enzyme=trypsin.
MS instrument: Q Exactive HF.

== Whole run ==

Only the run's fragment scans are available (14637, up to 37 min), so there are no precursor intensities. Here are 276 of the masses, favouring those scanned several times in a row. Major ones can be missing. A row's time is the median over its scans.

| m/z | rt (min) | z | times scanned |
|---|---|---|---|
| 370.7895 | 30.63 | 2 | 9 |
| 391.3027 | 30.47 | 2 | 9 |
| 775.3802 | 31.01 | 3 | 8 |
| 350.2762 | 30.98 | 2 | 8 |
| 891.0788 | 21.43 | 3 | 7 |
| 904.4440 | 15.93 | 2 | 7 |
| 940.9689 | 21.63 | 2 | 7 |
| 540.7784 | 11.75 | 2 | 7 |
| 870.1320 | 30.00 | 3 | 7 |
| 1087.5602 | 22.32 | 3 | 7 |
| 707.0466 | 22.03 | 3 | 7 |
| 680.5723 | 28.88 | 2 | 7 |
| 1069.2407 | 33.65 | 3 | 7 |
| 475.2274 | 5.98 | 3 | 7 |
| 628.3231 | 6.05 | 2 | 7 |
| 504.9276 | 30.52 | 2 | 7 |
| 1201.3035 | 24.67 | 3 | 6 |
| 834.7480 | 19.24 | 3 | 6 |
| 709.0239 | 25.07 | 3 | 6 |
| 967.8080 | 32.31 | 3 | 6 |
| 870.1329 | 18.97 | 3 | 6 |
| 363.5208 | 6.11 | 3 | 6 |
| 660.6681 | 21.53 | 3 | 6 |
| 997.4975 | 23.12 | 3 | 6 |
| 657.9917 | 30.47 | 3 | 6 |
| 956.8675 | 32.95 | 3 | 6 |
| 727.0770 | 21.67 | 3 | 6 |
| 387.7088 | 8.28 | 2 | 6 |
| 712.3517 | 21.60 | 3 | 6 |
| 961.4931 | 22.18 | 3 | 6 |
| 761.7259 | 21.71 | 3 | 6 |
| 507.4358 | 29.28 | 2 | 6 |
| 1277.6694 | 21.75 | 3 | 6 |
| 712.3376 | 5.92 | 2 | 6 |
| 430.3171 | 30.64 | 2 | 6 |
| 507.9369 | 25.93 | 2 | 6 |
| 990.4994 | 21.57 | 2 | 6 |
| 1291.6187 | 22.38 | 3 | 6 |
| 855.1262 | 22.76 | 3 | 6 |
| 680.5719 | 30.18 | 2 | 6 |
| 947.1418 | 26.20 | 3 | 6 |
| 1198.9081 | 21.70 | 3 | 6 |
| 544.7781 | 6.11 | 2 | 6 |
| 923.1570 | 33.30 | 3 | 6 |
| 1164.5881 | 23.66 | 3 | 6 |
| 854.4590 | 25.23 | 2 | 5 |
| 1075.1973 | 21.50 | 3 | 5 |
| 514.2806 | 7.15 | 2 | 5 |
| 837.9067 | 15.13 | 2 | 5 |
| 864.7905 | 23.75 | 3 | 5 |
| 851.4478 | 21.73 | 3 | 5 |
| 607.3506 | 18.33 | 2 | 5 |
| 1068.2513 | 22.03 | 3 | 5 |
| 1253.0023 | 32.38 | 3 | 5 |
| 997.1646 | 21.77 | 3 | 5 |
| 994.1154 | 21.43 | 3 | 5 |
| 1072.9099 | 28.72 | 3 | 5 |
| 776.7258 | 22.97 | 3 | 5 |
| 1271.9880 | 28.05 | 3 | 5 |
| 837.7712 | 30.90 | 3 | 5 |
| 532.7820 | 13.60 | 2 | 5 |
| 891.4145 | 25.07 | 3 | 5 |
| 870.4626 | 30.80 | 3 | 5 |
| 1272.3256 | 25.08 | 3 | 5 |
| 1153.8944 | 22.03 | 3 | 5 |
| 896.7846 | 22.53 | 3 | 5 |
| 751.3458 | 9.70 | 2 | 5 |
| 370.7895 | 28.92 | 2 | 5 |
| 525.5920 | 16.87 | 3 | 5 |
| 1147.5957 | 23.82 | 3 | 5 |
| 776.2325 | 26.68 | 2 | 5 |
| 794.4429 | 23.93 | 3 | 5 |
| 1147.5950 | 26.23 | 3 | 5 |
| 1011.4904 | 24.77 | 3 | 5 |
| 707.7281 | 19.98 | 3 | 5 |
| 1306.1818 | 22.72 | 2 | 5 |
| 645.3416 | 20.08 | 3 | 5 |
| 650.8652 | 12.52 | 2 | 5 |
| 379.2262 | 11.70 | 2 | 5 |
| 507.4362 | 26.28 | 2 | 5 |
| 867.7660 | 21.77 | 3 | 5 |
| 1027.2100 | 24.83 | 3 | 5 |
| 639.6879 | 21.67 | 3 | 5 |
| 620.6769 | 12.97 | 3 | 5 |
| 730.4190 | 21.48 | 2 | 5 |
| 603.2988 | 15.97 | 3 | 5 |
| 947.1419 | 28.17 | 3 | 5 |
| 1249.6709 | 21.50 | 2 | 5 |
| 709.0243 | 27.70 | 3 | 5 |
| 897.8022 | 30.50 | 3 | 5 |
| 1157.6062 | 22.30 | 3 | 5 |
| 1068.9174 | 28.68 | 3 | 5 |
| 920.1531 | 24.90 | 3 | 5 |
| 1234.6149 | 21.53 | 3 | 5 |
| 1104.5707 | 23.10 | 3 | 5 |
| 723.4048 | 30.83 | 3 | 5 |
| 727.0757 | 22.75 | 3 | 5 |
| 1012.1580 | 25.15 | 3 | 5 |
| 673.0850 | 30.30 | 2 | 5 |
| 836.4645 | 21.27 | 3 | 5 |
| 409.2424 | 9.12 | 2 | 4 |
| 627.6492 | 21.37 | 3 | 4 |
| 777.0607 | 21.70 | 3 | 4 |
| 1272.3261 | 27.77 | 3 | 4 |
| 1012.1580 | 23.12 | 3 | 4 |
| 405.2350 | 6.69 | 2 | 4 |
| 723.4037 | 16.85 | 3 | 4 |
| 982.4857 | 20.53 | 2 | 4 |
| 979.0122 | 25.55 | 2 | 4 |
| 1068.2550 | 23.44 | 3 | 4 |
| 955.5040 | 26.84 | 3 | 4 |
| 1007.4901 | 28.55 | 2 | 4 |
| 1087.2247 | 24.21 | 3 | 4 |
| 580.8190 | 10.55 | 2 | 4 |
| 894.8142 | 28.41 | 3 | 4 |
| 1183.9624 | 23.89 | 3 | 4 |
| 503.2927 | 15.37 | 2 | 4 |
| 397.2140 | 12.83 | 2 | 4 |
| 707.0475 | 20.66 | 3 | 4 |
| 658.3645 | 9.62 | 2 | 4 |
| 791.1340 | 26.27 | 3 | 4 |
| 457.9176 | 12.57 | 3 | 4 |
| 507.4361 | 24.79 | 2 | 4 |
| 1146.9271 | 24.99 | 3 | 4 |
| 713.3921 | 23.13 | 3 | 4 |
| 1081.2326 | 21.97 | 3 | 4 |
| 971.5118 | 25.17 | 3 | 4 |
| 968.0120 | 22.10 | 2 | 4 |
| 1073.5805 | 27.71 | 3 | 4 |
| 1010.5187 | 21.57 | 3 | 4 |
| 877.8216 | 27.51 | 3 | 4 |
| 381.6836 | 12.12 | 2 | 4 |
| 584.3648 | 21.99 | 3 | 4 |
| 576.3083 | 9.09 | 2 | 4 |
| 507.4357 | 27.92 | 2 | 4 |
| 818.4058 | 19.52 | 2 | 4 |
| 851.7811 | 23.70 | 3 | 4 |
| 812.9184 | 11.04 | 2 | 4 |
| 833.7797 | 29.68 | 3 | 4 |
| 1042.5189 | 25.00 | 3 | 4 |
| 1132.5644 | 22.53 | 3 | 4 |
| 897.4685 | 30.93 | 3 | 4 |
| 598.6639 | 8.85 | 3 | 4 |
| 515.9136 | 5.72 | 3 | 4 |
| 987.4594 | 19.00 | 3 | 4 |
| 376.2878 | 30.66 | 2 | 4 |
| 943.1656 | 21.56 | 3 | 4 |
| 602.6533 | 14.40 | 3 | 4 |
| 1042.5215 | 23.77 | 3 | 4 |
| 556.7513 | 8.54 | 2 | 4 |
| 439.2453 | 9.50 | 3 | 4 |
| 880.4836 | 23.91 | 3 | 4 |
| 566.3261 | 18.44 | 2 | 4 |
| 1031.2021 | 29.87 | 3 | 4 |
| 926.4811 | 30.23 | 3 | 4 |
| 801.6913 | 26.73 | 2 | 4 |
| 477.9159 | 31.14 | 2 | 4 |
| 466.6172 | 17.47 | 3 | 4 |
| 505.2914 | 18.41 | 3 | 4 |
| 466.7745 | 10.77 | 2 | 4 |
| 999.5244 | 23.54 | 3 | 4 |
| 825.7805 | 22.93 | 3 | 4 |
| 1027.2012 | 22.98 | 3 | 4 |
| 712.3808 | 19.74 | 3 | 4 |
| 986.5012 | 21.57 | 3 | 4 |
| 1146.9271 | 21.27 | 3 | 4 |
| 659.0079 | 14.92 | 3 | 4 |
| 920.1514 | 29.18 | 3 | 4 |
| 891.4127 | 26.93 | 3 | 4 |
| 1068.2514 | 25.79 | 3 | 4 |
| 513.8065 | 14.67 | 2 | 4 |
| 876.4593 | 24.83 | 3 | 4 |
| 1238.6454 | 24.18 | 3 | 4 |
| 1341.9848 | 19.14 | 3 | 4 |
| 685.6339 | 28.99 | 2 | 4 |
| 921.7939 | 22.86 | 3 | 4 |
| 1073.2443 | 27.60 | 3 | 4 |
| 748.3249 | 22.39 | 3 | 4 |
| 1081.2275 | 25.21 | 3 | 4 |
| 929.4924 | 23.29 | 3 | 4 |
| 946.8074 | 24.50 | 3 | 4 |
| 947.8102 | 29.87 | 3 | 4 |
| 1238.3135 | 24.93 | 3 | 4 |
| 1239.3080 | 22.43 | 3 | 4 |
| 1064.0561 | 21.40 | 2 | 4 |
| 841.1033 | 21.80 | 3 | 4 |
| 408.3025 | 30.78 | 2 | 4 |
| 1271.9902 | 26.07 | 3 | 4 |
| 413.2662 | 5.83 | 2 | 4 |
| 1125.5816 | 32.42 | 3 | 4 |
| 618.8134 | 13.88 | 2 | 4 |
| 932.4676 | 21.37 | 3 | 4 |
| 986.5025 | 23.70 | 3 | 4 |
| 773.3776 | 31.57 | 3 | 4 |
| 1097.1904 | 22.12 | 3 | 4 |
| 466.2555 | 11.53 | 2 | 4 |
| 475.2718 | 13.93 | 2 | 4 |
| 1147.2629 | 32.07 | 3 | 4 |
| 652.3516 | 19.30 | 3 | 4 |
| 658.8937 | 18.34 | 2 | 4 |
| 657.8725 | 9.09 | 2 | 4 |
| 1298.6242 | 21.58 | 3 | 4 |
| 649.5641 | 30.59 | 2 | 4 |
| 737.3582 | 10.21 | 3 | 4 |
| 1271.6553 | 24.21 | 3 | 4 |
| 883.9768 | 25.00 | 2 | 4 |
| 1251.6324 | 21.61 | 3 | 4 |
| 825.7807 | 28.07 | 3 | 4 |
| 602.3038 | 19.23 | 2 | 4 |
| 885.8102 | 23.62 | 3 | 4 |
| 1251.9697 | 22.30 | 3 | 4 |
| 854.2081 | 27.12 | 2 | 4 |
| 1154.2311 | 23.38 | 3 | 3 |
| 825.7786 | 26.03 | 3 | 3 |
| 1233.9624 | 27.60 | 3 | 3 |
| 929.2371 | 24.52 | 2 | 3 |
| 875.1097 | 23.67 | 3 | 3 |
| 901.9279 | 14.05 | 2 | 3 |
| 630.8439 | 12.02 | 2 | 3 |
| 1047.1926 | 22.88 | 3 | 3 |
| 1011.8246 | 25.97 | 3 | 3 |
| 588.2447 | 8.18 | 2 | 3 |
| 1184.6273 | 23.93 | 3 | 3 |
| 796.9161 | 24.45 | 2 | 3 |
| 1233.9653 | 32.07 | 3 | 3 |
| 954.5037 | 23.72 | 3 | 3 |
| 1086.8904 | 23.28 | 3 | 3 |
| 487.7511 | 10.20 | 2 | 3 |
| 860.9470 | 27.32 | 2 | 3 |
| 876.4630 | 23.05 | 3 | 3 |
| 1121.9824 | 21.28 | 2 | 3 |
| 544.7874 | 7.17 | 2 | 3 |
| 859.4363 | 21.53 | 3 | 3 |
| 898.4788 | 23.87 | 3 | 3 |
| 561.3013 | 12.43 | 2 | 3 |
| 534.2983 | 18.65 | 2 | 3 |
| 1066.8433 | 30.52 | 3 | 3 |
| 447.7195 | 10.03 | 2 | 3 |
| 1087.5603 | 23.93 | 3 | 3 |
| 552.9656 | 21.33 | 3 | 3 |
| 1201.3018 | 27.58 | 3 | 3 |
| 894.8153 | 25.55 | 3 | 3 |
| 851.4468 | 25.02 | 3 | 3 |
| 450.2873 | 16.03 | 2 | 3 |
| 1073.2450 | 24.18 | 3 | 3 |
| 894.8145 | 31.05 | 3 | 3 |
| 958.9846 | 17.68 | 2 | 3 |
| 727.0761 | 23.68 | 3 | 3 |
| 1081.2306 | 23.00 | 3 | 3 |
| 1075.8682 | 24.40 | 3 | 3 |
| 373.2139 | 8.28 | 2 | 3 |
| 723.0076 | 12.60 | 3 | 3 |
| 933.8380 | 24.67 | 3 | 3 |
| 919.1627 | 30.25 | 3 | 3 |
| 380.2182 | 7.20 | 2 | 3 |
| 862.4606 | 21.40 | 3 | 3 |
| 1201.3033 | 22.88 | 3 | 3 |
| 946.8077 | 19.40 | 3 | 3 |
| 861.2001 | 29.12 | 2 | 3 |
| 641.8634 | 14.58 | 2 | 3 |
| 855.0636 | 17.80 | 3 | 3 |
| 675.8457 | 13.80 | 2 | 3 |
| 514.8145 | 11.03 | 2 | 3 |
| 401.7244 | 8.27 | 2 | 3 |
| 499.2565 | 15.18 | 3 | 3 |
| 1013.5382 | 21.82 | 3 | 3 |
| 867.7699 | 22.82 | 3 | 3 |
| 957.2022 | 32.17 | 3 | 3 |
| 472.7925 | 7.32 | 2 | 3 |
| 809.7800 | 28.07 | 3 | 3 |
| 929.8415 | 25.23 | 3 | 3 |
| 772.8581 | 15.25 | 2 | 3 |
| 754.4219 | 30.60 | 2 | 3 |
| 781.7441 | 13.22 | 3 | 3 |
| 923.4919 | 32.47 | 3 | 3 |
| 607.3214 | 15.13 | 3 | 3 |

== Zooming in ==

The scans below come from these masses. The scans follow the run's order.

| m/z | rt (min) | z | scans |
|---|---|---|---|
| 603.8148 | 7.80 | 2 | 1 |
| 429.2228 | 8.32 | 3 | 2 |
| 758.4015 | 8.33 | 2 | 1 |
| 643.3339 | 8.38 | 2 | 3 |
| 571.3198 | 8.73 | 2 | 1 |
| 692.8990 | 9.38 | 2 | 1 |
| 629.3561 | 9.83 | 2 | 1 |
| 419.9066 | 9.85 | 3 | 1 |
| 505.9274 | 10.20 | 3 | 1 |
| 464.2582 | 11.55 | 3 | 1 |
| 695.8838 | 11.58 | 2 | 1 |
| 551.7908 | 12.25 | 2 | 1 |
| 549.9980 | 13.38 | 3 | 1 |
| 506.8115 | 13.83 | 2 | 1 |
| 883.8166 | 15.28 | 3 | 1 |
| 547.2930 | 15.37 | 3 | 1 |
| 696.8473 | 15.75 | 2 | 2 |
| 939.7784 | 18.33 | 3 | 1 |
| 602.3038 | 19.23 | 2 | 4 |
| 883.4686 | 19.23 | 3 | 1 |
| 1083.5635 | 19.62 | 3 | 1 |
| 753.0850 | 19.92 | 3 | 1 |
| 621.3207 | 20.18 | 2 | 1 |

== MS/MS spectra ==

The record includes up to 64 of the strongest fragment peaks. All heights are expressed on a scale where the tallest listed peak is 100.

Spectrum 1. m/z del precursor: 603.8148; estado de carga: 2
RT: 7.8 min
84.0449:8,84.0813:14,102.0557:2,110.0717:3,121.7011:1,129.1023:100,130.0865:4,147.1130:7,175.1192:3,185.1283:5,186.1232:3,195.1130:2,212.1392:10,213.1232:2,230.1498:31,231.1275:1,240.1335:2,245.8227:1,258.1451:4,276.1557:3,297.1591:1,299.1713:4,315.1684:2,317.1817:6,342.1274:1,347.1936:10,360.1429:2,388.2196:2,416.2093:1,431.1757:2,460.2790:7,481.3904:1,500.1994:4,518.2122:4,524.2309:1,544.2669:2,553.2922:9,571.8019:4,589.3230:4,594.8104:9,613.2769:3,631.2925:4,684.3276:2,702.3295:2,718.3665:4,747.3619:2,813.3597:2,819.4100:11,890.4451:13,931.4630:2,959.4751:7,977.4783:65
Explained peaks:
* 147.1130 = y1
* 276.1557 = y2
* 347.1936 = y3
* 460.2790 = y4
* 589.3230 = y5
* 718.3665 = y6
* 819.4100 = y7
* 890.4451 = y8
* 977.4783 = y9
* 553.2922 = y10 2+
* 230.1498 = b2
* 317.1817 = b3
* 388.2196 = b4
* 747.3619 = b7
* 931.4630 = b9
* 129.1023 = y1-H2O
* 130.0865 = y1-NH3
* 258.1451 = y2-H2O
* 959.4751 = y9-H2O
* 212.1392 = b2-H2O
* 213.1232 = b2-NH3
* 299.1713 = b3-H2O
* 594.8104 = prec-H2O 2+
* 185.1283 = IA internal
* 342.1274 = TEE-H2O internal
* 360.1429 = TEE internal
* 431.1757 = ATEE internal
* 84.0449 = Imm-E-H2O
* 84.0813 = Imm-K-NH3
* 102.0557 = Imm-E
Best candidate: TKSATEEIAEK
How sure: confident

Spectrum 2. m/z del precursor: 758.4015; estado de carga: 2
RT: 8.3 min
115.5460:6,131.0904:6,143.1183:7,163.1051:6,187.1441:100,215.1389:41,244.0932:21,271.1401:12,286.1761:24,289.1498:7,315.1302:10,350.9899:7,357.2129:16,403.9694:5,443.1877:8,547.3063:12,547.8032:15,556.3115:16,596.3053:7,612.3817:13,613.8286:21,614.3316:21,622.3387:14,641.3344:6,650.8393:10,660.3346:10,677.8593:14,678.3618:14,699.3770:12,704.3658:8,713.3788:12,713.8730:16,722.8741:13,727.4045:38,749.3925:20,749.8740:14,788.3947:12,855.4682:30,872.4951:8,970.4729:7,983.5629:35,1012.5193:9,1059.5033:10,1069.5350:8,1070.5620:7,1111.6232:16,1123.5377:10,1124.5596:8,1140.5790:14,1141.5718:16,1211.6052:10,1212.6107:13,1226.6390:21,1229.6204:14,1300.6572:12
Explained peaks:
* 289.1498 = y3
* 660.3346 = y6
* 788.3947 = y7
* 1059.5033 = y9
* 1229.6204 = y11
* 1300.6572 = y12
* 650.8393 = y12 2+
* 215.1389 = b2
* 286.1761 = b3
* 357.2129 = b4
* 612.3817 = b6
* 727.4045 = b7
* 855.4682 = b8
* 983.5629 = b9
* 1111.6232 = b10
* 556.3115 = b10 2+
* 1226.6390 = b11
* 613.8286 = b11 2+
* 677.8593 = b12 2+
* 713.3788 = b13 2+
* 271.1401 = y3-H2O
* 1140.5790 = y10-H2O
* 1141.5718 = y10-NH3
* 1211.6052 = y11-H2O
* 1212.6107 = y11-NH3
* 547.3063 = b10-H2O 2+
* 547.8032 = b10-NH3 2+
* 704.3658 = b13-H2O 2+
* 187.1441 = a2
* 749.3925 = prec-NH3 2+
* 244.0932 = DQ internal
* 315.1302 = DQA internal
* 443.1877 = QDQA internal
* 614.3316 = b11 2+ 13C
* 678.3618 = b12 2+ 13C
Best candidate: TIAAVRDQKQDQAA picked at isotope +1
How sure: confident

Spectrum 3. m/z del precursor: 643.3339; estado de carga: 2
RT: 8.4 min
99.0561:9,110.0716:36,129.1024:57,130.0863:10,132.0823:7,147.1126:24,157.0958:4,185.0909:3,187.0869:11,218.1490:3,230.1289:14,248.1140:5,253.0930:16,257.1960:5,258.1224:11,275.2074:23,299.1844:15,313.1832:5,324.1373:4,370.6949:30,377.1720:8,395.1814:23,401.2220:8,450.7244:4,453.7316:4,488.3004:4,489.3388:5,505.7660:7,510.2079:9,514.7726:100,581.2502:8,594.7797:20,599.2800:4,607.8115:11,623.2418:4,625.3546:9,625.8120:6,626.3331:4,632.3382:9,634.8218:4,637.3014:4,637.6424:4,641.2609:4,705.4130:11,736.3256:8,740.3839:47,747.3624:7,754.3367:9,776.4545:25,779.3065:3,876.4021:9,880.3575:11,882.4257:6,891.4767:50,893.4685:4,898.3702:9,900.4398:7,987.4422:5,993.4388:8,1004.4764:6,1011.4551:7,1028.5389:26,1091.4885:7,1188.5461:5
Explained peaks:
* 147.1126 = y1
* 275.2074 = y2
* 489.3388 = y4
* 705.4130 = y6
* 776.4545 = y7
* 891.4767 = y8
* 1028.5389 = y9
* 514.7726 = y9 2+
* 607.8115 = y10 2+
* 258.1224 = b2
* 395.1814 = b3
* 510.2079 = b4
* 581.2502 = b5
* 898.3702 = b8
* 1011.4551 = b9
* 129.1024 = y1-H2O
* 130.0863 = y1-NH3
* 257.1960 = y2-H2O
* 505.7660 = y9-H2O 2+
* 377.1720 = b3-H2O
* 779.3065 = b7-H2O
* 880.3575 = b8-H2O
* 993.4388 = b9-H2O
* 230.1289 = a2
* 634.8218 = prec-NH3 2+
* 253.0930 = HD internal
* 110.0716 = Imm-H
Best candidate: AWHDASETIKK
How sure: fairly confident

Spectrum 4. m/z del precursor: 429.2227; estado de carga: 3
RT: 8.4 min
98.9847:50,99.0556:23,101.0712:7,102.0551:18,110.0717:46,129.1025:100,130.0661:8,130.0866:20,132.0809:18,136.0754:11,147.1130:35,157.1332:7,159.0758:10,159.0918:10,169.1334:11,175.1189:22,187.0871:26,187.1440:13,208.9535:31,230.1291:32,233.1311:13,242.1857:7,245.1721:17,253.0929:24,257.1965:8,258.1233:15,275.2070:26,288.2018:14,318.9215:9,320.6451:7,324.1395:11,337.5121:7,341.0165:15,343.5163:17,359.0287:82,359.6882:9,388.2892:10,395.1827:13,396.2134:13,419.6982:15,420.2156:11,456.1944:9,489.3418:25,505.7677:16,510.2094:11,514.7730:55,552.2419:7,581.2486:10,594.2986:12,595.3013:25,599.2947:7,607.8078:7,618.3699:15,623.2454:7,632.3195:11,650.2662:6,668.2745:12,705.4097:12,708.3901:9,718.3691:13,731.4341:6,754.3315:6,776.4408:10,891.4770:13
Same neutral mass as scan 3, at another charge and at about the same time. Shared peaks include scan 3's y1, y2, y4, y6, y7, y8, y9 2+ and y10 2+.
Explained peaks:
* 147.1130 = y1
* 275.2070 = y2
* 388.2892 = y3
* 489.3418 = y4
* 245.1721 = y4 2+
* 618.3699 = y5
* 705.4097 = y6
* 776.4408 = y7
* 891.4770 = y8
* 514.7730 = y9 2+
* 343.5163 = y9 3+
* 607.8078 = y10 2+
* 258.1233 = b2
* 395.1827 = b3
* 510.2094 = b4
* 581.2486 = b5
* 668.2745 = b6
* 129.1025 = y1-H2O
* 130.0866 = y1-NH3
* 257.1965 = y2-H2O
* 505.7677 = y9-H2O 2+
* 599.2947 = y10-NH3 2+
* 650.2662 = b6-H2O
* 230.1291 = a2
* 102.0551 = Imm-E
* 110.0717 = Imm-H
* 159.0918 = Imm-W
Best candidate: AWHDASETIKK
How sure: confident

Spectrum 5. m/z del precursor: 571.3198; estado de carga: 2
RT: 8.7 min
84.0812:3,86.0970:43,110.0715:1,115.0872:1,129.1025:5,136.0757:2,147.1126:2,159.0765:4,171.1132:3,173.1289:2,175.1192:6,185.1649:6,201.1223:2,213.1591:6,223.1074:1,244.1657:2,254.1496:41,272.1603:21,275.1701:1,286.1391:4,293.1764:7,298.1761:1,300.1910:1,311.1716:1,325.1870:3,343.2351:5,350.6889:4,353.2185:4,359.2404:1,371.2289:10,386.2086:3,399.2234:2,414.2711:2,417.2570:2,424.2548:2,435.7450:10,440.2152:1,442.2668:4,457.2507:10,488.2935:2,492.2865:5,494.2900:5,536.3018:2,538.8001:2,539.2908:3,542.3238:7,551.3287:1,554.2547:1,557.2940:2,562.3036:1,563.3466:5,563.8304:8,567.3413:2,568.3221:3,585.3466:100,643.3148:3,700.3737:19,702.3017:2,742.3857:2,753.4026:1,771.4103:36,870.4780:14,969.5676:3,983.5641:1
Explained peaks:
* 147.1126 = y1
* 417.2570 = y4
* 488.2935 = y5
* 585.3466 = y6
* 293.1764 = y6 2+
* 700.3737 = y7
* 350.6889 = y7 2+
* 771.4103 = y8
* 386.2086 = y8 2+
* 870.4780 = y9
* 435.7450 = y9 2+
* 983.5641 = y10
* 492.2865 = y10 2+
* 159.0765 = b2
* 272.1603 = b3
* 371.2289 = b4
* 442.2668 = b5
* 557.2940 = b6
* 129.1025 = y1-H2O
* 568.3221 = y6-NH3
* 753.4026 = y8-H2O
* 254.1496 = b3-H2O
* 353.2185 = b4-H2O
* 424.2548 = b5-H2O
* 244.1657 = a3
* 343.2351 = a4
* 414.2711 = a5
* 171.1132 = VA internal
* 173.1289 = SI-CO internal
* 185.1649 = IV-CO internal
* 201.1223 = SI internal
* 213.1591 = IV internal
* 286.1391 = VAD internal
* 300.1910 = SIV internal
* 399.2234 = IVAD internal
* 84.0812 = Imm-K-NH3
* 86.0970 = Imm-L/I
Best candidate: ASIVADPAGGRK
How sure: confident

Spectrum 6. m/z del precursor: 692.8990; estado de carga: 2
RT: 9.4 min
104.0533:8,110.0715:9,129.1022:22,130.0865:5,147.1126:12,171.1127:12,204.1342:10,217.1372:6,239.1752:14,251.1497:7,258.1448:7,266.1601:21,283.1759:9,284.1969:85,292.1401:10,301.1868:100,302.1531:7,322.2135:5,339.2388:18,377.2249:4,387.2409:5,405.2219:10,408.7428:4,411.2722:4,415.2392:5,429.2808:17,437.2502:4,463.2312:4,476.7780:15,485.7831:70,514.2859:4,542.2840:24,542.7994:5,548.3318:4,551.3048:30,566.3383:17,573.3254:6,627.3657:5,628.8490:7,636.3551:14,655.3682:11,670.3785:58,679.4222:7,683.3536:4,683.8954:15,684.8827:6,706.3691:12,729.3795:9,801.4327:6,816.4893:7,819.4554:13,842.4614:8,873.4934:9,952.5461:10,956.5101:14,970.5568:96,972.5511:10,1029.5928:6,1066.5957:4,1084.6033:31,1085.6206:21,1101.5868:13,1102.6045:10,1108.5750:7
Explained peaks:
* 147.1126 = y1
* 204.1342 = y2
* 301.1868 = y3
* 429.2808 = y4
* 566.3383 = y5
* 679.4222 = y6
* 816.4893 = y7
* 408.7428 = y7 2+
* 873.4934 = y8
* 437.2502 = y8 2+
* 970.5568 = y9
* 485.7831 = y9 2+
* 1101.5868 = y10
* 551.3048 = y10 2+
* 636.3551 = y12 2+
* 171.1127 = b2
* 284.1969 = b3
* 415.2392 = b4
* 706.3691 = b7
* 819.4554 = b8
* 956.5101 = b9
* 1084.6033 = b10
* 542.7994 = b10 2+
* 129.1022 = y1-H2O
* 130.0865 = y1-NH3
* 283.1759 = y3-H2O
* 411.2722 = y4-H2O
* 801.4327 = b8-H2O
* 1066.5957 = b10-H2O
* 387.2409 = a4
* 683.8954 = prec-H2O 2+
* 251.1497 = HI internal
* 266.1601 = HK internal
* 292.1401 = PGH internal
* 302.1531 = GIM internal
* 405.2219 = PGHI internal
* 542.2840 = PGHIH internal
* 670.3785 = PGHIHK internal
* 104.0533 = Imm-M
* 110.0715 = Imm-H
Best candidate: IGIMPGHIHKPGK
How sure: confident

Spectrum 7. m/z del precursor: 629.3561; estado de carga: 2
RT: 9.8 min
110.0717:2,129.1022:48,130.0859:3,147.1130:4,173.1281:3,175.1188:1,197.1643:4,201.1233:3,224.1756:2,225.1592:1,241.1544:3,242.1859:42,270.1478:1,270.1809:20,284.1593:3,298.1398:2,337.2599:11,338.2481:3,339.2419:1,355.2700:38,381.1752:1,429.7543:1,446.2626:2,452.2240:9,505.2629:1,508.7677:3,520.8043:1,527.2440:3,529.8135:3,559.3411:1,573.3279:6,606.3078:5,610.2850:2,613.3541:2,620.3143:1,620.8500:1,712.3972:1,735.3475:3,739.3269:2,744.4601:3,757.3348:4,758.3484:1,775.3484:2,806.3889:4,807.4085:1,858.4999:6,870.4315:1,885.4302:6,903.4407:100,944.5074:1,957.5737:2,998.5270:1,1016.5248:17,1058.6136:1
Explained peaks:
* 147.1130 = y1
* 505.2629 = y4
* 606.3078 = y5
* 735.3475 = y6
* 806.3889 = y7
* 903.4407 = y8
* 452.2240 = y8 2+
* 1016.5248 = y9
* 508.7677 = y9 2+
* 242.1859 = b2
* 355.2700 = b3
* 129.1022 = y1-H2O
* 130.0859 = y1-NH3
* 885.4302 = y8-H2O
* 224.1756 = b2-H2O
* 225.1592 = b2-NH3
* 337.2599 = b3-H2O
* 298.1398 = PAE internal
* 527.2440 = PAETQ internal
Best candidate: LKIPAETQTEK
How sure: confident

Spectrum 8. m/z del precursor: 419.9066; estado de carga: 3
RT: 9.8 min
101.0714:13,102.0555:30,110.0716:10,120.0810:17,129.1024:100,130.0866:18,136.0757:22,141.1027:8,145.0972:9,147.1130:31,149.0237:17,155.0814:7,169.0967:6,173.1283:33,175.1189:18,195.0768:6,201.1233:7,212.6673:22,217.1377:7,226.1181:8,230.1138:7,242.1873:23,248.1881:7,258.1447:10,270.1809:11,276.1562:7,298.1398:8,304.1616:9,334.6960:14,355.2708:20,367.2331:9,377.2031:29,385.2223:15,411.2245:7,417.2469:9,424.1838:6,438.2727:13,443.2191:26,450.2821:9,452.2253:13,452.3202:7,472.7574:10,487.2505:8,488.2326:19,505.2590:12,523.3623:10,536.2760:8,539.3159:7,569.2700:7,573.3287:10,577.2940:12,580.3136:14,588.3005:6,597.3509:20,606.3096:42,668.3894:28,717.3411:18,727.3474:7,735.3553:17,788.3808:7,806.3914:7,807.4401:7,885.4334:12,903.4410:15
Same neutral mass as scan 7, at another charge and at about the same time. Shared peaks include scan 7's b3, y1, y4, y5, y6, y7, y8 and y8 2+.
Explained peaks:
* 147.1130 = y1
* 276.1562 = y2
* 377.2031 = y3
* 505.2590 = y4
* 606.3096 = y5
* 735.3553 = y6
* 806.3914 = y7
* 903.4410 = y8
* 452.2253 = y8 2+
* 242.1873 = b2
* 355.2708 = b3
* 452.3202 = b4
* 523.3623 = b5
* 129.1024 = y1-H2O
* 130.0866 = y1-NH3
* 258.1447 = y2-H2O
* 487.2505 = y4-H2O
* 488.2326 = y4-NH3
* 588.3005 = y5-H2O
* 717.3411 = y6-H2O
* 788.3808 = y7-H2O
* 885.4334 = y8-H2O
* 443.2191 = y8-H2O 2+
* 298.1398 = PAE internal
* 411.2245 = IPAE internal
* 101.0714 = Imm-Q
* 102.0555 = Imm-E
Best candidate: LKIPAETQTEK
How sure: confident

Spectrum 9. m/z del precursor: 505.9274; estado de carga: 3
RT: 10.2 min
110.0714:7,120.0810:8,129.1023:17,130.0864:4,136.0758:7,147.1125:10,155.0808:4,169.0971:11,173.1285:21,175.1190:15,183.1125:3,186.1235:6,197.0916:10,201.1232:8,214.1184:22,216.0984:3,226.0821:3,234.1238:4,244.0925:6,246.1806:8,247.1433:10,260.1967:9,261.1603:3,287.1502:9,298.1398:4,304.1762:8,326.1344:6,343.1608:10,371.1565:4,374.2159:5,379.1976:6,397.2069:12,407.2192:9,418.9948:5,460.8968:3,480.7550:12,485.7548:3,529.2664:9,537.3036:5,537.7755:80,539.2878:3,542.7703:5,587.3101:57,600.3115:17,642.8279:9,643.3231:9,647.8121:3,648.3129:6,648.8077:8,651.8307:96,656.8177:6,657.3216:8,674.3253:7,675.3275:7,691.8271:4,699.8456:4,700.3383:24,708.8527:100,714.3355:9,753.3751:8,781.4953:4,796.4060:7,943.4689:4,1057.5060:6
Explained peaks:
* 175.1190 = y1
* 374.2159 = y3
* 600.3115 = y5
* 407.2192 = y7 2+
* 480.7550 = y8 2+
* 537.7755 = y9 2+
* 587.3101 = y10 2+
* 651.8307 = y11 2+
* 708.8527 = y12 2+
* 214.1184 = b2
* 343.1608 = b3
* 796.4060 = y7-NH3
* 943.4689 = y8-NH3
* 529.2664 = y9-NH3 2+
* 642.8279 = y11-H2O 2+
* 643.3231 = y11-NH3 2+
* 699.8456 = y12-H2O 2+
* 700.3383 = y12-NH3 2+
* 197.0916 = b2-NH3
* 326.1344 = b3-NH3
* 186.1235 = a2
* 216.0984 = NE-CO internal
* 226.0821 = NE-H2O internal
* 244.0925 = NE internal
* 120.0810 = Imm-F
Best candidate: VNEVNFGRPEQAR
How sure: confident

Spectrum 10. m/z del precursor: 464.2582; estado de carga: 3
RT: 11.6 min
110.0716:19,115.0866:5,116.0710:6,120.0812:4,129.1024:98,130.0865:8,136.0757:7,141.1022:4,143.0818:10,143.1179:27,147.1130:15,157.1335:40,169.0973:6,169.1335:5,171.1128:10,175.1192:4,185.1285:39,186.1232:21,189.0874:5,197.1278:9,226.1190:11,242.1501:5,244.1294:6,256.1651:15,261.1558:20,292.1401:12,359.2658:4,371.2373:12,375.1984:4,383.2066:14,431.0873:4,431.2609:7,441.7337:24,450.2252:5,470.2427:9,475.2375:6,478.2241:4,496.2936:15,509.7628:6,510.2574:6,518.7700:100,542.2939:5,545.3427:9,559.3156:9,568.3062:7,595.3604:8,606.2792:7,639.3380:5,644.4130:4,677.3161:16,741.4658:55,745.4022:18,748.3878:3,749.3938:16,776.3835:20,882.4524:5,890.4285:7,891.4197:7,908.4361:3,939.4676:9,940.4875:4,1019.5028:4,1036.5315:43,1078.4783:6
Explained peaks:
* 147.1130 = y1
* 261.1558 = y2
* 431.2609 = y4
* 559.3156 = y5
* 745.4022 = y6
* 882.4524 = y7
* 441.7337 = y7 2+
* 939.4676 = y8
* 470.2427 = y8 2+
* 1036.5315 = y9
* 518.7700 = y9 2+
* 568.3062 = y10 2+
* 639.3380 = y12 2+
* 185.1285 = b2
* 256.1651 = b3
* 129.1024 = y1-H2O
* 130.0865 = y1-NH3
* 244.1294 = y2-NH3
* 542.2939 = y5-NH3
* 1019.5028 = y9-NH3
* 510.2574 = y9-NH3 2+
* 157.1335 = a2
* 115.0866 = AA-CO internal
* 143.0818 = AA internal
* 143.1179 = AV-CO internal
* 169.1335 = VP-CO internal
* 171.1128 = AV internal
* 197.1278 = VP internal
* 242.1501 = AAV internal
* 292.1401 = PGH internal
* 606.2792 = PGHWQ internal
* 677.3161 = PGHWQA internal
* 110.0716 = Imm-H
Best candidate: IAAVPGHWQAVNK
How sure: confident

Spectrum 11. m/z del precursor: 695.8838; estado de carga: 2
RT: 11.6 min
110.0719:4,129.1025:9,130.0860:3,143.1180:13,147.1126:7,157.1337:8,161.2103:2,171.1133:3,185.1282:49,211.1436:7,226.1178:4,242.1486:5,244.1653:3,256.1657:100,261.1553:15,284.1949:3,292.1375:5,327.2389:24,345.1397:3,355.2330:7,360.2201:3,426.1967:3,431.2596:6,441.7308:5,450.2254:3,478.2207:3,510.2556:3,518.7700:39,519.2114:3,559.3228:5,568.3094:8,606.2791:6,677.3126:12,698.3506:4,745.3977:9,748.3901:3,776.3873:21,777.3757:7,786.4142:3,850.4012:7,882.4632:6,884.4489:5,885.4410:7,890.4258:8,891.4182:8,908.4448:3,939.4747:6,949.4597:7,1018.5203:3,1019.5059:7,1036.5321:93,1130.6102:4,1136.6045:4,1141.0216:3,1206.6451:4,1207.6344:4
Same neutral mass as scan 10, in a different charge state and at about the same time. The peaks in common include scan 10's y5, y6, y7, y7 2+, y8, y9, y9 2+ and y10 2+.
Explained peaks:
* 147.1126 = y1
* 261.1553 = y2
* 360.2201 = y3
* 431.2596 = y4
* 559.3228 = y5
* 745.3977 = y6
* 882.4632 = y7
* 441.7308 = y7 2+
* 939.4747 = y8
* 1036.5321 = y9
* 518.7700 = y9 2+
* 568.3094 = y10 2+
* 1206.6451 = y11
* 185.1282 = b2
* 256.1657 = b3
* 355.2330 = b4
* 1130.6102 = b11
* 129.1025 = y1-H2O
* 130.0860 = y1-NH3
* 1019.5059 = y9-NH3
* 510.2556 = y9-NH3 2+
* 157.1337 = a2
* 327.2389 = a4
* 143.1180 = AV-CO internal
* 171.1133 = AV internal
* 242.1486 = AAV internal
* 292.1375 = PGH internal
* 478.2207 = PGHW internal
* 606.2791 = PGHWQ internal
* 677.3126 = PGHWQA internal
* 110.0719 = Imm-H
Best candidate: IAAVPGHWQAVNK
How sure: confident

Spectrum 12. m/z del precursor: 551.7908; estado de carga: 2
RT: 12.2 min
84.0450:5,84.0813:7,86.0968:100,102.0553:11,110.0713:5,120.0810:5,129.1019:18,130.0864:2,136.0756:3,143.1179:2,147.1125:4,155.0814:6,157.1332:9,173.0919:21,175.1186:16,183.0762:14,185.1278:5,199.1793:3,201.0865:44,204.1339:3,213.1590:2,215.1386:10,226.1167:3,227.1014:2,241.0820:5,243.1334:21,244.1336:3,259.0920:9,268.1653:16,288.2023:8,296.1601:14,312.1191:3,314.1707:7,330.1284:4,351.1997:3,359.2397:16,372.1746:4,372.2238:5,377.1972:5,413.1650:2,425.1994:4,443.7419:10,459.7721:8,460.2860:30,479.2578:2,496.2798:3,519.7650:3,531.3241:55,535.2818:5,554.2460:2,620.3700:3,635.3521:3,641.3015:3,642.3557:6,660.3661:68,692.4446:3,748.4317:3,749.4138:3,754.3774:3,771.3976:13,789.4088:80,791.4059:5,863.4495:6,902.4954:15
Explained peaks:
* 175.1186 = y1
* 288.2023 = y2
* 359.2397 = y3
* 460.2860 = y4
* 531.3241 = y5
* 660.3661 = y6
* 789.4088 = y7
* 902.4954 = y8
* 201.0865 = b2
* 314.1707 = b3
* 642.3557 = y6-H2O
* 771.3976 = y7-H2O
* 183.0762 = b2-H2O
* 296.1601 = b3-H2O
* 425.1994 = b4-H2O
* 554.2460 = b5-H2O
* 102.0553 = a1
* 173.0919 = a2
* 157.1332 = AI-CO internal
* 185.1278 = AI internal
* 215.1386 = IE-CO internal
* 241.0820 = EE-H2O internal
* 243.1334 = IE internal
* 259.0920 = EE internal
* 312.1191 = EEA-H2O internal
* 330.1284 = EEA internal
* 372.1746 = IEE internal
* 84.0450 = Imm-E-H2O
* 86.0968 = Imm-L/I
Best candidate: EAIEEATAIR
How sure: confident

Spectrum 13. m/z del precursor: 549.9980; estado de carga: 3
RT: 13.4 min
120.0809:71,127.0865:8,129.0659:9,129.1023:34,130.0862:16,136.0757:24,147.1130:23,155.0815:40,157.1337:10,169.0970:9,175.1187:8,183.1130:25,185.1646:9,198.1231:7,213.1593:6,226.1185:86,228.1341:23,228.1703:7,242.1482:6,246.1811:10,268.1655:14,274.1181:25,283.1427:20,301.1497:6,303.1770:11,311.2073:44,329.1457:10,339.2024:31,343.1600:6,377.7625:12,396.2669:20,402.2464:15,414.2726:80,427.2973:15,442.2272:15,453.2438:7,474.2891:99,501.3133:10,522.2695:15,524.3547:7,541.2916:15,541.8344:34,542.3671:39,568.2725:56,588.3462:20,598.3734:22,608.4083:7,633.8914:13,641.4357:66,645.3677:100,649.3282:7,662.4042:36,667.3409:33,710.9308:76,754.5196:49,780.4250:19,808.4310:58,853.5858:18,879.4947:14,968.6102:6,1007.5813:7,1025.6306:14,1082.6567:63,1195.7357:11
Explained peaks:
* 147.1130 = y1
* 246.1811 = y2
* 414.2726 = y4
* 542.3671 = y5
* 641.4357 = y6
* 754.5196 = y7
* 377.7625 = y7 2+
* 853.5858 = y8
* 427.2973 = y8 2+
* 968.6102 = y9
* 1025.6306 = y10
* 1082.6567 = y11
* 541.8344 = y11 2+
* 1195.7357 = y12
* 598.3734 = y12 2+
* 633.8914 = y13 2+
* 662.4042 = y14 2+
* 710.9308 = y15 2+
* 474.2891 = y15 3+
* 129.0659 = b2
* 228.1341 = b3
* 453.2438 = b6
* 129.1023 = y1-H2O
* 130.0862 = y1-NH3
* 228.1703 = y2-H2O
* 226.1185 = PGA internal
* 242.1482 = GAI internal
* 268.1655 = AVP internal
* 329.1457 = GGDV internal
* 339.2024 = PGAI internal
* 343.1600 = IGGD internal
Best candidate: GAVPGAIGGDVIVKPAVK
How sure: confident

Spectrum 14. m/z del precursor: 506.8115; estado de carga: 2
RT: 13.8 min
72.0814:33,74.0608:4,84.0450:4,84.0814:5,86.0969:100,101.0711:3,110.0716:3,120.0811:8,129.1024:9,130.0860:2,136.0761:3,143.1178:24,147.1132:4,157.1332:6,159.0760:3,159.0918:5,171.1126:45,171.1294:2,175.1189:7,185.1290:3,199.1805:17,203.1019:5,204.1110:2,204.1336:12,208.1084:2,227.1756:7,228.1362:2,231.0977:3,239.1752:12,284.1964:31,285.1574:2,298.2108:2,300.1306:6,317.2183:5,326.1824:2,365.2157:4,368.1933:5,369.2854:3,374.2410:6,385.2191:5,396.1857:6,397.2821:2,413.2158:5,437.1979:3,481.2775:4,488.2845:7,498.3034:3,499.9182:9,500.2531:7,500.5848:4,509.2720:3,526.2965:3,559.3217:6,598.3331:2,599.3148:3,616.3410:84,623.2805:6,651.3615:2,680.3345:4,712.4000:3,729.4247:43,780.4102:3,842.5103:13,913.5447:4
Explained peaks:
* 147.1132 = y1
* 204.1336 = y2
* 317.2183 = y3
* 374.2410 = y4
* 488.2845 = y5
* 559.3217 = y6
* 616.3410 = y7
* 729.4247 = y8
* 365.2157 = y8 2+
* 842.5103 = y9
* 913.5447 = y10
* 171.1126 = b2
* 284.1964 = b3
* 397.2821 = b4
* 129.1024 = y1-H2O
* 130.0860 = y1-NH3
* 599.3148 = y7-NH3
* 712.4000 = y8-NH3
* 143.1178 = a2
* 369.2854 = a4
* 498.3034 = prec-NH3 2+
* 157.1332 = AI-CO internal
* 185.1290 = AI internal
* 199.1805 = IL-CO internal
* 227.1756 = IL internal
* 228.1362 = GIG internal
* 285.1574 = NGI internal
* 298.2108 = AIL internal
* 300.1306 = GANG internal
* 72.0814 = Imm-V
* 84.0814 = Imm-K-NH3
* 86.0969 = Imm-L/I
Best candidate: VAILGANGIGK
How sure: fairly confident

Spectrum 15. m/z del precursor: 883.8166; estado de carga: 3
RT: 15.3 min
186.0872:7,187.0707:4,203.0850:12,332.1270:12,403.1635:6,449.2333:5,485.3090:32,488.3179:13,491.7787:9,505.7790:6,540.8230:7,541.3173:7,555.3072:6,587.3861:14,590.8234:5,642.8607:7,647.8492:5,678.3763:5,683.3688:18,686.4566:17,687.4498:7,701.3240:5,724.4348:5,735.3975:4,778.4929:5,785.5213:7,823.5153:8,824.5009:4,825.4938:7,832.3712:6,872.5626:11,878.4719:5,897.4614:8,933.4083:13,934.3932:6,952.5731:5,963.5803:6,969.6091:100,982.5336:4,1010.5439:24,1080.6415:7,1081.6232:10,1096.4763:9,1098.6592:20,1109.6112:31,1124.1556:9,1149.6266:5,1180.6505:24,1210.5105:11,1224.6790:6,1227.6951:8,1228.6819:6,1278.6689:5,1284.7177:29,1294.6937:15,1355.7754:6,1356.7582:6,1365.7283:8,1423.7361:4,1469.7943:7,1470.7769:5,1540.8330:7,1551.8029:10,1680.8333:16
Explained peaks:
* 488.3179 = y4
* 587.3861 = y5
* 686.4566 = y6
* 785.5213 = y7
* 872.5626 = y8
* 969.6091 = y9
* 485.3090 = y9 2+
* 1098.6592 = y10
* 1227.6951 = y11
* 1284.7177 = y12
* 642.8607 = y12 2+
* 678.3763 = y13 2+
* 1469.7943 = y14
* 735.3975 = y14 2+
* 1540.8330 = y15
* 1124.1556 = y21 2+
* 203.0850 = b2
* 332.1270 = b3
* 403.1635 = b4
* 897.4614 = b8
* 449.2333 = b8 2+
* 1010.5439 = b9
* 505.7790 = b9 2+
* 1109.6112 = b10
* 555.3072 = b10 2+
* 1180.6505 = b11
* 590.8234 = b11 2+
* 1294.6937 = b12
* 647.8492 = b12 2+
* 1365.7283 = b13
* 683.3688 = b13 2+
* 1551.8029 = b15
* 1680.8333 = b16
* 952.5731 = y9-NH3
* 1080.6415 = y10-H2O
* 1081.6232 = y10-NH3
* 540.8230 = y10-H2O 2+
* 541.3173 = y10-NH3 2+
* 186.0872 = AN internal
* 187.0707 = GE internal
Best candidate: AMEAPLRQIVANAGEEPSVVVNKVK
How sure: confident

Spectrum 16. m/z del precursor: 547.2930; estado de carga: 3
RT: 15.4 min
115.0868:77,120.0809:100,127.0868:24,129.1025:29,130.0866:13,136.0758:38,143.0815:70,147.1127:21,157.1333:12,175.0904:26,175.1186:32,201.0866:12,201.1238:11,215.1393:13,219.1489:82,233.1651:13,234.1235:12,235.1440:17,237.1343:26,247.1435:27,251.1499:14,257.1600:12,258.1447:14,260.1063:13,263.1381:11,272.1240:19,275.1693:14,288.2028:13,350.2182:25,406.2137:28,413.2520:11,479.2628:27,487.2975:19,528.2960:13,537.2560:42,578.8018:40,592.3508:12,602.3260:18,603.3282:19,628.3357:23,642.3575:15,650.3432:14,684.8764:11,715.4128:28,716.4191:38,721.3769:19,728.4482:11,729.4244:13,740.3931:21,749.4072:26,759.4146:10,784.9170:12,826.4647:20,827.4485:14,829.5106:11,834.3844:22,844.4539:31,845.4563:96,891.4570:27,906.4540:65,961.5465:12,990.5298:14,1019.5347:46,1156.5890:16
Explained peaks:
* 147.1127 = y1
* 275.1693 = y2
* 406.2137 = y3
* 537.2560 = y4
* 650.3432 = y5
* 721.3769 = y6
* 906.4540 = y8
* 1019.5347 = y9
* 1156.5890 = y10
* 578.8018 = y10 2+
* 628.3357 = y11 2+
* 684.8764 = y12 2+
* 749.4072 = y13 2+
* 784.9170 = y14 2+
* 143.0815 = b2
* 272.1240 = b3
* 990.5298 = b10
* 129.1025 = y1-H2O
* 130.0866 = y1-NH3
* 257.1600 = y2-H2O
* 258.1447 = y2-NH3
* 740.3931 = y13-H2O 2+
* 603.3282 = b6-H2O
* 716.4191 = b7-H2O
* 115.0868 = a2
* 201.0866 = AE internal
* 237.1343 = VH internal
* 251.1499 = HI internal
* 260.1063 = MQ internal
* 350.2182 = IVH internal
* 479.2628 = EIVH internal
Best candidate: AAEIVHIGQAIMMQK
How sure: confident

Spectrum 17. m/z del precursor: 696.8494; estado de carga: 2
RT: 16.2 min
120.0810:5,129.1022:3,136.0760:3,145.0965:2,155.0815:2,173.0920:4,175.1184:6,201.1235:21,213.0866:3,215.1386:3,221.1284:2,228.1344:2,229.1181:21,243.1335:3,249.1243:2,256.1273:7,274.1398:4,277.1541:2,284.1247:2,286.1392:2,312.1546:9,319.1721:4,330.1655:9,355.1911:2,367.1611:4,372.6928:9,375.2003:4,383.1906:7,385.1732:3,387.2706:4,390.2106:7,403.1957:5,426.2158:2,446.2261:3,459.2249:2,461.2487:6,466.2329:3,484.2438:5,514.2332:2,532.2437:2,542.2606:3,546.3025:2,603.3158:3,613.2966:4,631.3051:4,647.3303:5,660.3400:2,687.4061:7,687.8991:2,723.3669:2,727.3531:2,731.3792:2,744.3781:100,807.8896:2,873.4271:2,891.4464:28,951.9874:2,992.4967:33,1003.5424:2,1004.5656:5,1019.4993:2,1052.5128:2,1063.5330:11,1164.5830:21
Explained peaks:
* 175.1184 = y1
* 319.1721 = y3
* 390.2106 = y4
* 461.2487 = y5
* 647.3303 = y6
* 744.3781 = y7
* 372.6928 = y7 2+
* 891.4464 = y8
* 446.2261 = y8 2+
* 992.4967 = y9
* 1063.5330 = y10
* 1164.5830 = y11
* 229.1181 = b2
* 330.1655 = b3
* 727.3531 = y7-NH3
* 873.4271 = y8-H2O
* 312.1546 = b3-H2O
* 383.1906 = b4-H2O
* 484.2438 = b5-H2O
* 631.3051 = b6-H2O
* 201.1235 = a2
* 145.0965 = TA-CO internal
* 155.0815 = TA-H2O internal
* 173.0920 = TA internal
* 221.1284 = TF-CO internal
* 249.1243 = TF internal
* 256.1273 = TAT-H2O internal
* 274.1398 = TAT internal
* 426.2158 = PWAA internal
* 120.0810 = Imm-F
Best candidate: VETATFPWAASGR
How sure: confident

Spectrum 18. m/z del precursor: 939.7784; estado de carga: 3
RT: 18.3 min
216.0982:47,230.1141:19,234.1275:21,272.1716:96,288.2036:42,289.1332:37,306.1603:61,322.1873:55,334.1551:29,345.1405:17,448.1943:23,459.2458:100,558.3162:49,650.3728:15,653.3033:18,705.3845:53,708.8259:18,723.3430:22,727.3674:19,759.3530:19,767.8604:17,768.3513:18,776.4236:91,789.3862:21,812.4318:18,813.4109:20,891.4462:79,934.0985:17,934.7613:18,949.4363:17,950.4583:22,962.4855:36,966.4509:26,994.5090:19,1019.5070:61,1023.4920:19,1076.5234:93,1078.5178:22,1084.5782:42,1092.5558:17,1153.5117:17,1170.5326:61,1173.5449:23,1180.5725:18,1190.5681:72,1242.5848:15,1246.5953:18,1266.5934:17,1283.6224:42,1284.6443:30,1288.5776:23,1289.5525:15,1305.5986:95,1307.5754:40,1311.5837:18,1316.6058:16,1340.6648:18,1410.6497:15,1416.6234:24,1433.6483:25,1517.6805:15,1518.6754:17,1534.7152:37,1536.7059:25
Explained peaks:
* 322.1873 = y2
* 459.2458 = y3
* 558.3162 = y4
* 705.3845 = y5
* 776.4236 = y6
* 891.4462 = y7
* 962.4855 = y8
* 1019.5070 = y9
* 1076.5234 = y10
* 1190.5681 = y11
* 1305.5986 = y12
* 653.3033 = y12 2+
* 1433.6483 = y13
* 1534.7152 = y14
* 767.8604 = y14 2+
* 1242.5848 = y23 2+
* 334.1551 = b2
* 448.1943 = b3
* 966.4509 = b8
* 1170.5326 = b10
* 1283.6224 = b11
* 1173.5449 = y11-NH3
* 1288.5776 = y12-NH3
* 1416.6234 = y13-NH3
* 708.8259 = y13-NH3 2+
* 1517.6805 = y14-NH3
* 759.3530 = y14-NH3 2+
* 949.4363 = b8-NH3
* 1153.5117 = b10-NH3
* 1266.5934 = b11-NH3
* 306.1603 = a2
* 934.0985 = prec-NH3 3+
* 230.1141 = TQ internal
* 345.1405 = TQD internal
* 1518.6754 = y14-NH3 13C
Best candidate: WFNADKGFGFITQDNGGADAFVHFR
How sure: confident

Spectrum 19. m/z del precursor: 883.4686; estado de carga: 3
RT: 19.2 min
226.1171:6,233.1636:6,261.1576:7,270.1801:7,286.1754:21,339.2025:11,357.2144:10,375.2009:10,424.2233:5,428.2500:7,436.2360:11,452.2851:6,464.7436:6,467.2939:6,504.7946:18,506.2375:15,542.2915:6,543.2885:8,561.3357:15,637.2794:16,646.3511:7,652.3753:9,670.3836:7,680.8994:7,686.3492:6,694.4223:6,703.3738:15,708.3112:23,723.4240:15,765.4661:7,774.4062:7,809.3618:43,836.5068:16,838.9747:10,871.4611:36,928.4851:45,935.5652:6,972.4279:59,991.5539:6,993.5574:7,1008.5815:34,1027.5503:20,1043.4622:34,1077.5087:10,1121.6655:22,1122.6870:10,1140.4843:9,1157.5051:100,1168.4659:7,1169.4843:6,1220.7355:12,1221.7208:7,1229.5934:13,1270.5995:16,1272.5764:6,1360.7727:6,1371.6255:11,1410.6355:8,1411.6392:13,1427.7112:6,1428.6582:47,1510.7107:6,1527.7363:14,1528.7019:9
Explained peaks:
* 375.2009 = y3
* 506.2375 = y4
* 637.2794 = y5
* 708.3112 = y6
* 809.3618 = y7
* 972.4279 = y8
* 1043.4622 = y9
* 1157.5051 = y10
* 1270.5995 = y11
* 1371.6255 = y12
* 1428.6582 = y13
* 1527.7363 = y14
* 357.2144 = b4
* 428.2500 = b5
* 542.2915 = b6
* 670.3836 = b7
* 1008.5815 = b10
* 504.7946 = b10 2+
* 1121.6655 = b11
* 561.3357 = b11 2+
* 1220.7355 = b12
* 1140.4843 = y10-NH3
* 1410.6355 = y13-H2O
* 1411.6392 = y13-NH3
* 1510.7107 = y14-NH3
* 339.2025 = b4-H2O
* 652.3753 = b7-H2O
* 991.5539 = b10-NH3
* 680.8994 = b14-H2O 2+
* 270.1801 = IVG internal
* 286.1754 = AIT internal
* 452.2851 = PLQI internal
* 467.2939 = KPLQ internal
Best candidate: AAITANKPLQIVGTINAYTAMMAER
How sure: confident

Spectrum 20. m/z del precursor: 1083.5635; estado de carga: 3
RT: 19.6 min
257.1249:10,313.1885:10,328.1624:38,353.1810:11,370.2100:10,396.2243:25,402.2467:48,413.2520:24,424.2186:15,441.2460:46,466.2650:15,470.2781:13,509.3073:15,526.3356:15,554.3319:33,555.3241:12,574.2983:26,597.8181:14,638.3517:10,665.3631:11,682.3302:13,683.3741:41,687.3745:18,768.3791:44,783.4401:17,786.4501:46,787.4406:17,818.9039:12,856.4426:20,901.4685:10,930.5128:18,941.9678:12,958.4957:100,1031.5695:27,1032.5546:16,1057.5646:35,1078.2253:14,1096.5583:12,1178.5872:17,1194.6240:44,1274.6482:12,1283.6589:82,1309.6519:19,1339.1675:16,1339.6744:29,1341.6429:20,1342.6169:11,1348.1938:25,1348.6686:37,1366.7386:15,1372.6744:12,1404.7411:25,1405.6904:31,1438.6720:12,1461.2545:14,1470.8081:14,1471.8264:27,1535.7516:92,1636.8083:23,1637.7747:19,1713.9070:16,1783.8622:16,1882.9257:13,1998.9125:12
Explained peaks:
* 402.2467 = y3
* 574.2983 = y5
* 687.3745 = y6
* 786.4501 = y7
* 901.4685 = y8
* 958.4957 = y9
* 1057.5646 = y10
* 1194.6240 = y11
* 597.8181 = y11 2+
* 1309.6519 = y12
* 1535.7516 = y14
* 768.3791 = y14 2+
* 1636.8083 = y15
* 818.9039 = y15 2+
* 1783.8622 = y16
* 1882.9257 = y17
* 941.9678 = y17 2+
* 1178.5872 = y21 2+
* 1283.6589 = y23 2+
* 1348.1938 = y24 2+
* 1461.2545 = y26 2+
* 328.1624 = b4
* 441.2460 = b5
* 554.3319 = b6
* 683.3741 = b7
* 1366.7386 = b13
* 1713.9070 = b16
* 1096.5583 = b20 2+
* 1274.6482 = y23-H2O 2+
* 1339.1675 = y24-H2O 2+
* 1339.6744 = y24-NH3 2+
* 424.2186 = b5-NH3
* 665.3631 = b7-H2O
* 413.2520 = a5
* 526.3356 = a6
* 257.1249 = GAQ internal
* 313.1885 = AQL internal
* 370.2100 = GAQL internal
* 470.2781 = PIMK internal
Best candidate: AGAQLLEPIMKVDVFTPEDHVGDVIGDLNR
How sure: confident

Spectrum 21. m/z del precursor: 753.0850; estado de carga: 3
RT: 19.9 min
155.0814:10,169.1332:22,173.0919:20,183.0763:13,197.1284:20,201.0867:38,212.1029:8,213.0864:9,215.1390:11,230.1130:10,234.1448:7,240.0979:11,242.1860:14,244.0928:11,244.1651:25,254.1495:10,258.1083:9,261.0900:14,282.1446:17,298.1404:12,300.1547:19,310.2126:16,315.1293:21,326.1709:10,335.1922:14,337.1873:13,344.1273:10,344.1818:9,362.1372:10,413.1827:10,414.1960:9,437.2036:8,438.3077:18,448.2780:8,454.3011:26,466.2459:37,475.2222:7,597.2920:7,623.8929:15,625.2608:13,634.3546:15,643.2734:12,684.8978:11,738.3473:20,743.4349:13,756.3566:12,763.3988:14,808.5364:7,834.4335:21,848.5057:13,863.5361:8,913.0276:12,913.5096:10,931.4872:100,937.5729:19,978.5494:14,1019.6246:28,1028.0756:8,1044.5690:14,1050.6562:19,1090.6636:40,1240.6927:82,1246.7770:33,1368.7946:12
Explained peaks:
* 234.1448 = y2
* 335.1922 = y3
* 448.2780 = y4
* 634.3546 = y5
* 763.3988 = y6
* 834.4335 = y7
* 931.4872 = y8
* 466.2459 = y8 2+
* 1044.5690 = y9
* 1240.6927 = y11
* 1368.7946 = y12
* 684.8978 = y12 2+
* 848.5057 = y15 2+
* 913.0276 = y16 2+
* 978.5494 = y17 2+
* 1028.0756 = y18 2+
* 201.0867 = b2
* 300.1547 = b3
* 183.0763 = b2-H2O
* 282.1446 = b3-H2O
* 413.1827 = b4-H2O
* 643.2734 = b6-H2O
* 756.3566 = b7-H2O
* 173.0919 = a2
* 169.1332 = PV-CO internal
* 197.1284 = PV internal
* 215.1390 = TI internal
* 242.1860 = IK internal
* 261.0900 = ME internal
* 298.1404 = PAE internal
* 310.2126 = PVL internal
* 326.1709 = ETI-H2O internal
* 344.1273 = MET-H2O internal
* 344.1818 = ETI internal
* 362.1372 = MET internal
* 438.3077 = IKPV internal
* 475.2222 = METI internal
Best candidate: EAVMETIIKPVLPAEWLTSK picked at isotope +2
How sure: confident

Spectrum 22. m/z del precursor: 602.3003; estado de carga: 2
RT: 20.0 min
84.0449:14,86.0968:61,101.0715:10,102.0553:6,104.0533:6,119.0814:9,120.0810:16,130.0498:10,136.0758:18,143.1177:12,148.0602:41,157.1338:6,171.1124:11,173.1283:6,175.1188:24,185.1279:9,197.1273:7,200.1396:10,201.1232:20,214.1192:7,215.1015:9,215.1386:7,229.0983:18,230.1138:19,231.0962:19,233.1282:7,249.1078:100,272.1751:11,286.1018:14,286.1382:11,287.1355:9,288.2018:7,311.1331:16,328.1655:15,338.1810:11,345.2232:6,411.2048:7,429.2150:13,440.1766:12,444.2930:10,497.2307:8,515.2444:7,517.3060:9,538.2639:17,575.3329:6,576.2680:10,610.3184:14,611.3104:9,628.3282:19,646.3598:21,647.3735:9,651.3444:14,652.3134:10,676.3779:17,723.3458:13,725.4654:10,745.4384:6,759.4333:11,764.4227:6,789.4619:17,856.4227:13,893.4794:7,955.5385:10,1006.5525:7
Explained peaks:
* 148.0602 = y1
* 249.1078 = y2
* 576.2680 = y5
* 230.1138 = b2
* 287.1355 = b3
* 515.2444 = b5
* 628.3282 = b6
* 856.4227 = b8
* 130.0498 = y1-H2O
* 231.0962 = y2-H2O
* 497.2307 = b5-H2O
* 610.3184 = b6-H2O
* 286.1382 = GLD internal
* 429.2150 = PMVT internal
* 84.0449 = Imm-E-H2O
* 86.0968 = Imm-L/I
* 101.0715 = Imm-Q
* 102.0553 = Imm-E
* 104.0533 = Imm-M
Best candidate: TQGLDLPMVTE
How sure: fairly confident

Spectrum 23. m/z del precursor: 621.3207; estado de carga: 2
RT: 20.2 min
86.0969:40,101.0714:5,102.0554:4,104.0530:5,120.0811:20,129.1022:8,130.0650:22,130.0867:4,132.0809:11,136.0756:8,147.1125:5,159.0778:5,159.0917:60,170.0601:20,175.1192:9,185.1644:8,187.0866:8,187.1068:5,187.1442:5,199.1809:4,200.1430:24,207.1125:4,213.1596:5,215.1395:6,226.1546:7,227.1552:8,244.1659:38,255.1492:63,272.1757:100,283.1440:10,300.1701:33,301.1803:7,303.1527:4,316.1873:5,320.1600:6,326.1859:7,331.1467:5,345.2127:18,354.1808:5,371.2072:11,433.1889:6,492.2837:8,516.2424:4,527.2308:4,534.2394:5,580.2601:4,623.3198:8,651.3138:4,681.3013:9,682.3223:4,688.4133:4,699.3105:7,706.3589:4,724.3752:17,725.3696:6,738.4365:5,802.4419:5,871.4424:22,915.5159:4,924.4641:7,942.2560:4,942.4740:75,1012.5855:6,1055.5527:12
Explained peaks:
* 147.1125 = y1
* 244.1659 = y2
* 345.2127 = y3
* 492.2837 = y4
* 623.3198 = y5
* 724.3752 = y6
* 871.4424 = y7
* 942.4740 = y8
* 1055.5527 = y9
* 300.1701 = b2
* 371.2072 = b3
* 129.1022 = y1-H2O
* 130.0867 = y1-NH3
* 226.1546 = y2-H2O
* 706.3589 = y6-H2O
* 924.4641 = y8-H2O
* 272.1757 = a2
* 320.1600 = AFT internal
* 527.2308 = FTMF internal
* 86.0969 = Imm-L/I
* 104.0530 = Imm-M
* 120.0811 = Imm-F
* 159.0917 = Imm-W
Best candidate: WLAFTMFTPK
How sure: confident

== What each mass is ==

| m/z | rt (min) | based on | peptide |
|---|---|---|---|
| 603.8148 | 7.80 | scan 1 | TKSATEEIAEK |
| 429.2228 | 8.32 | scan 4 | AWHDASETIKK |
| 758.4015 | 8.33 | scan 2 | TIAAVRDQKQDQAA picked at isotope +1 |
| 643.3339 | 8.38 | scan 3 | AWHDASETIKK |
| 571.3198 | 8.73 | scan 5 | ASIVADPAGGRK |
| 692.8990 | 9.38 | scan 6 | IGIMPGHIHKPGK |
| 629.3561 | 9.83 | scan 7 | LKIPAETQTEK |
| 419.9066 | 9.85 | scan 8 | LKIPAETQTEK |
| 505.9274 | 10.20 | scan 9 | VNEVNFGRPEQAR |
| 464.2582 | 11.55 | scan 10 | IAAVPGHWQAVNK |
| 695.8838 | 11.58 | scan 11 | IAAVPGHWQAVNK |
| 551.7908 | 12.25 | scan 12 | EAIEEATAIR |
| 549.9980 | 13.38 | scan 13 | GAVPGAIGGDVIVKPAVK |
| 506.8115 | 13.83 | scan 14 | VAILGANGIGK |
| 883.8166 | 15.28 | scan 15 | AMEAPLRQIVANAGEEPSVVVNKVK |
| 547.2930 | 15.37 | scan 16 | AAEIVHIGQAIMMQK |
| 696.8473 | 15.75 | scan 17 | VETATFPWAASGR |
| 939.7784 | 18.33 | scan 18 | WFNADKGFGFITQDNGGADAFVHFR |
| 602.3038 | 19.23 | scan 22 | TQGLDLPMVTE |
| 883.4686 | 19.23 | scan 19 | AAITANKPLQIVGTINAYTAMMAER |
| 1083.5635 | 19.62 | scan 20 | AGAQLLEPIMKVDVFTPEDHVGDVIGDLNR |
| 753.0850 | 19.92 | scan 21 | EAVMETIIKPVLPAEWLTSK picked at isotope +2 |
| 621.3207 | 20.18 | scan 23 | WLAFTMFTPK |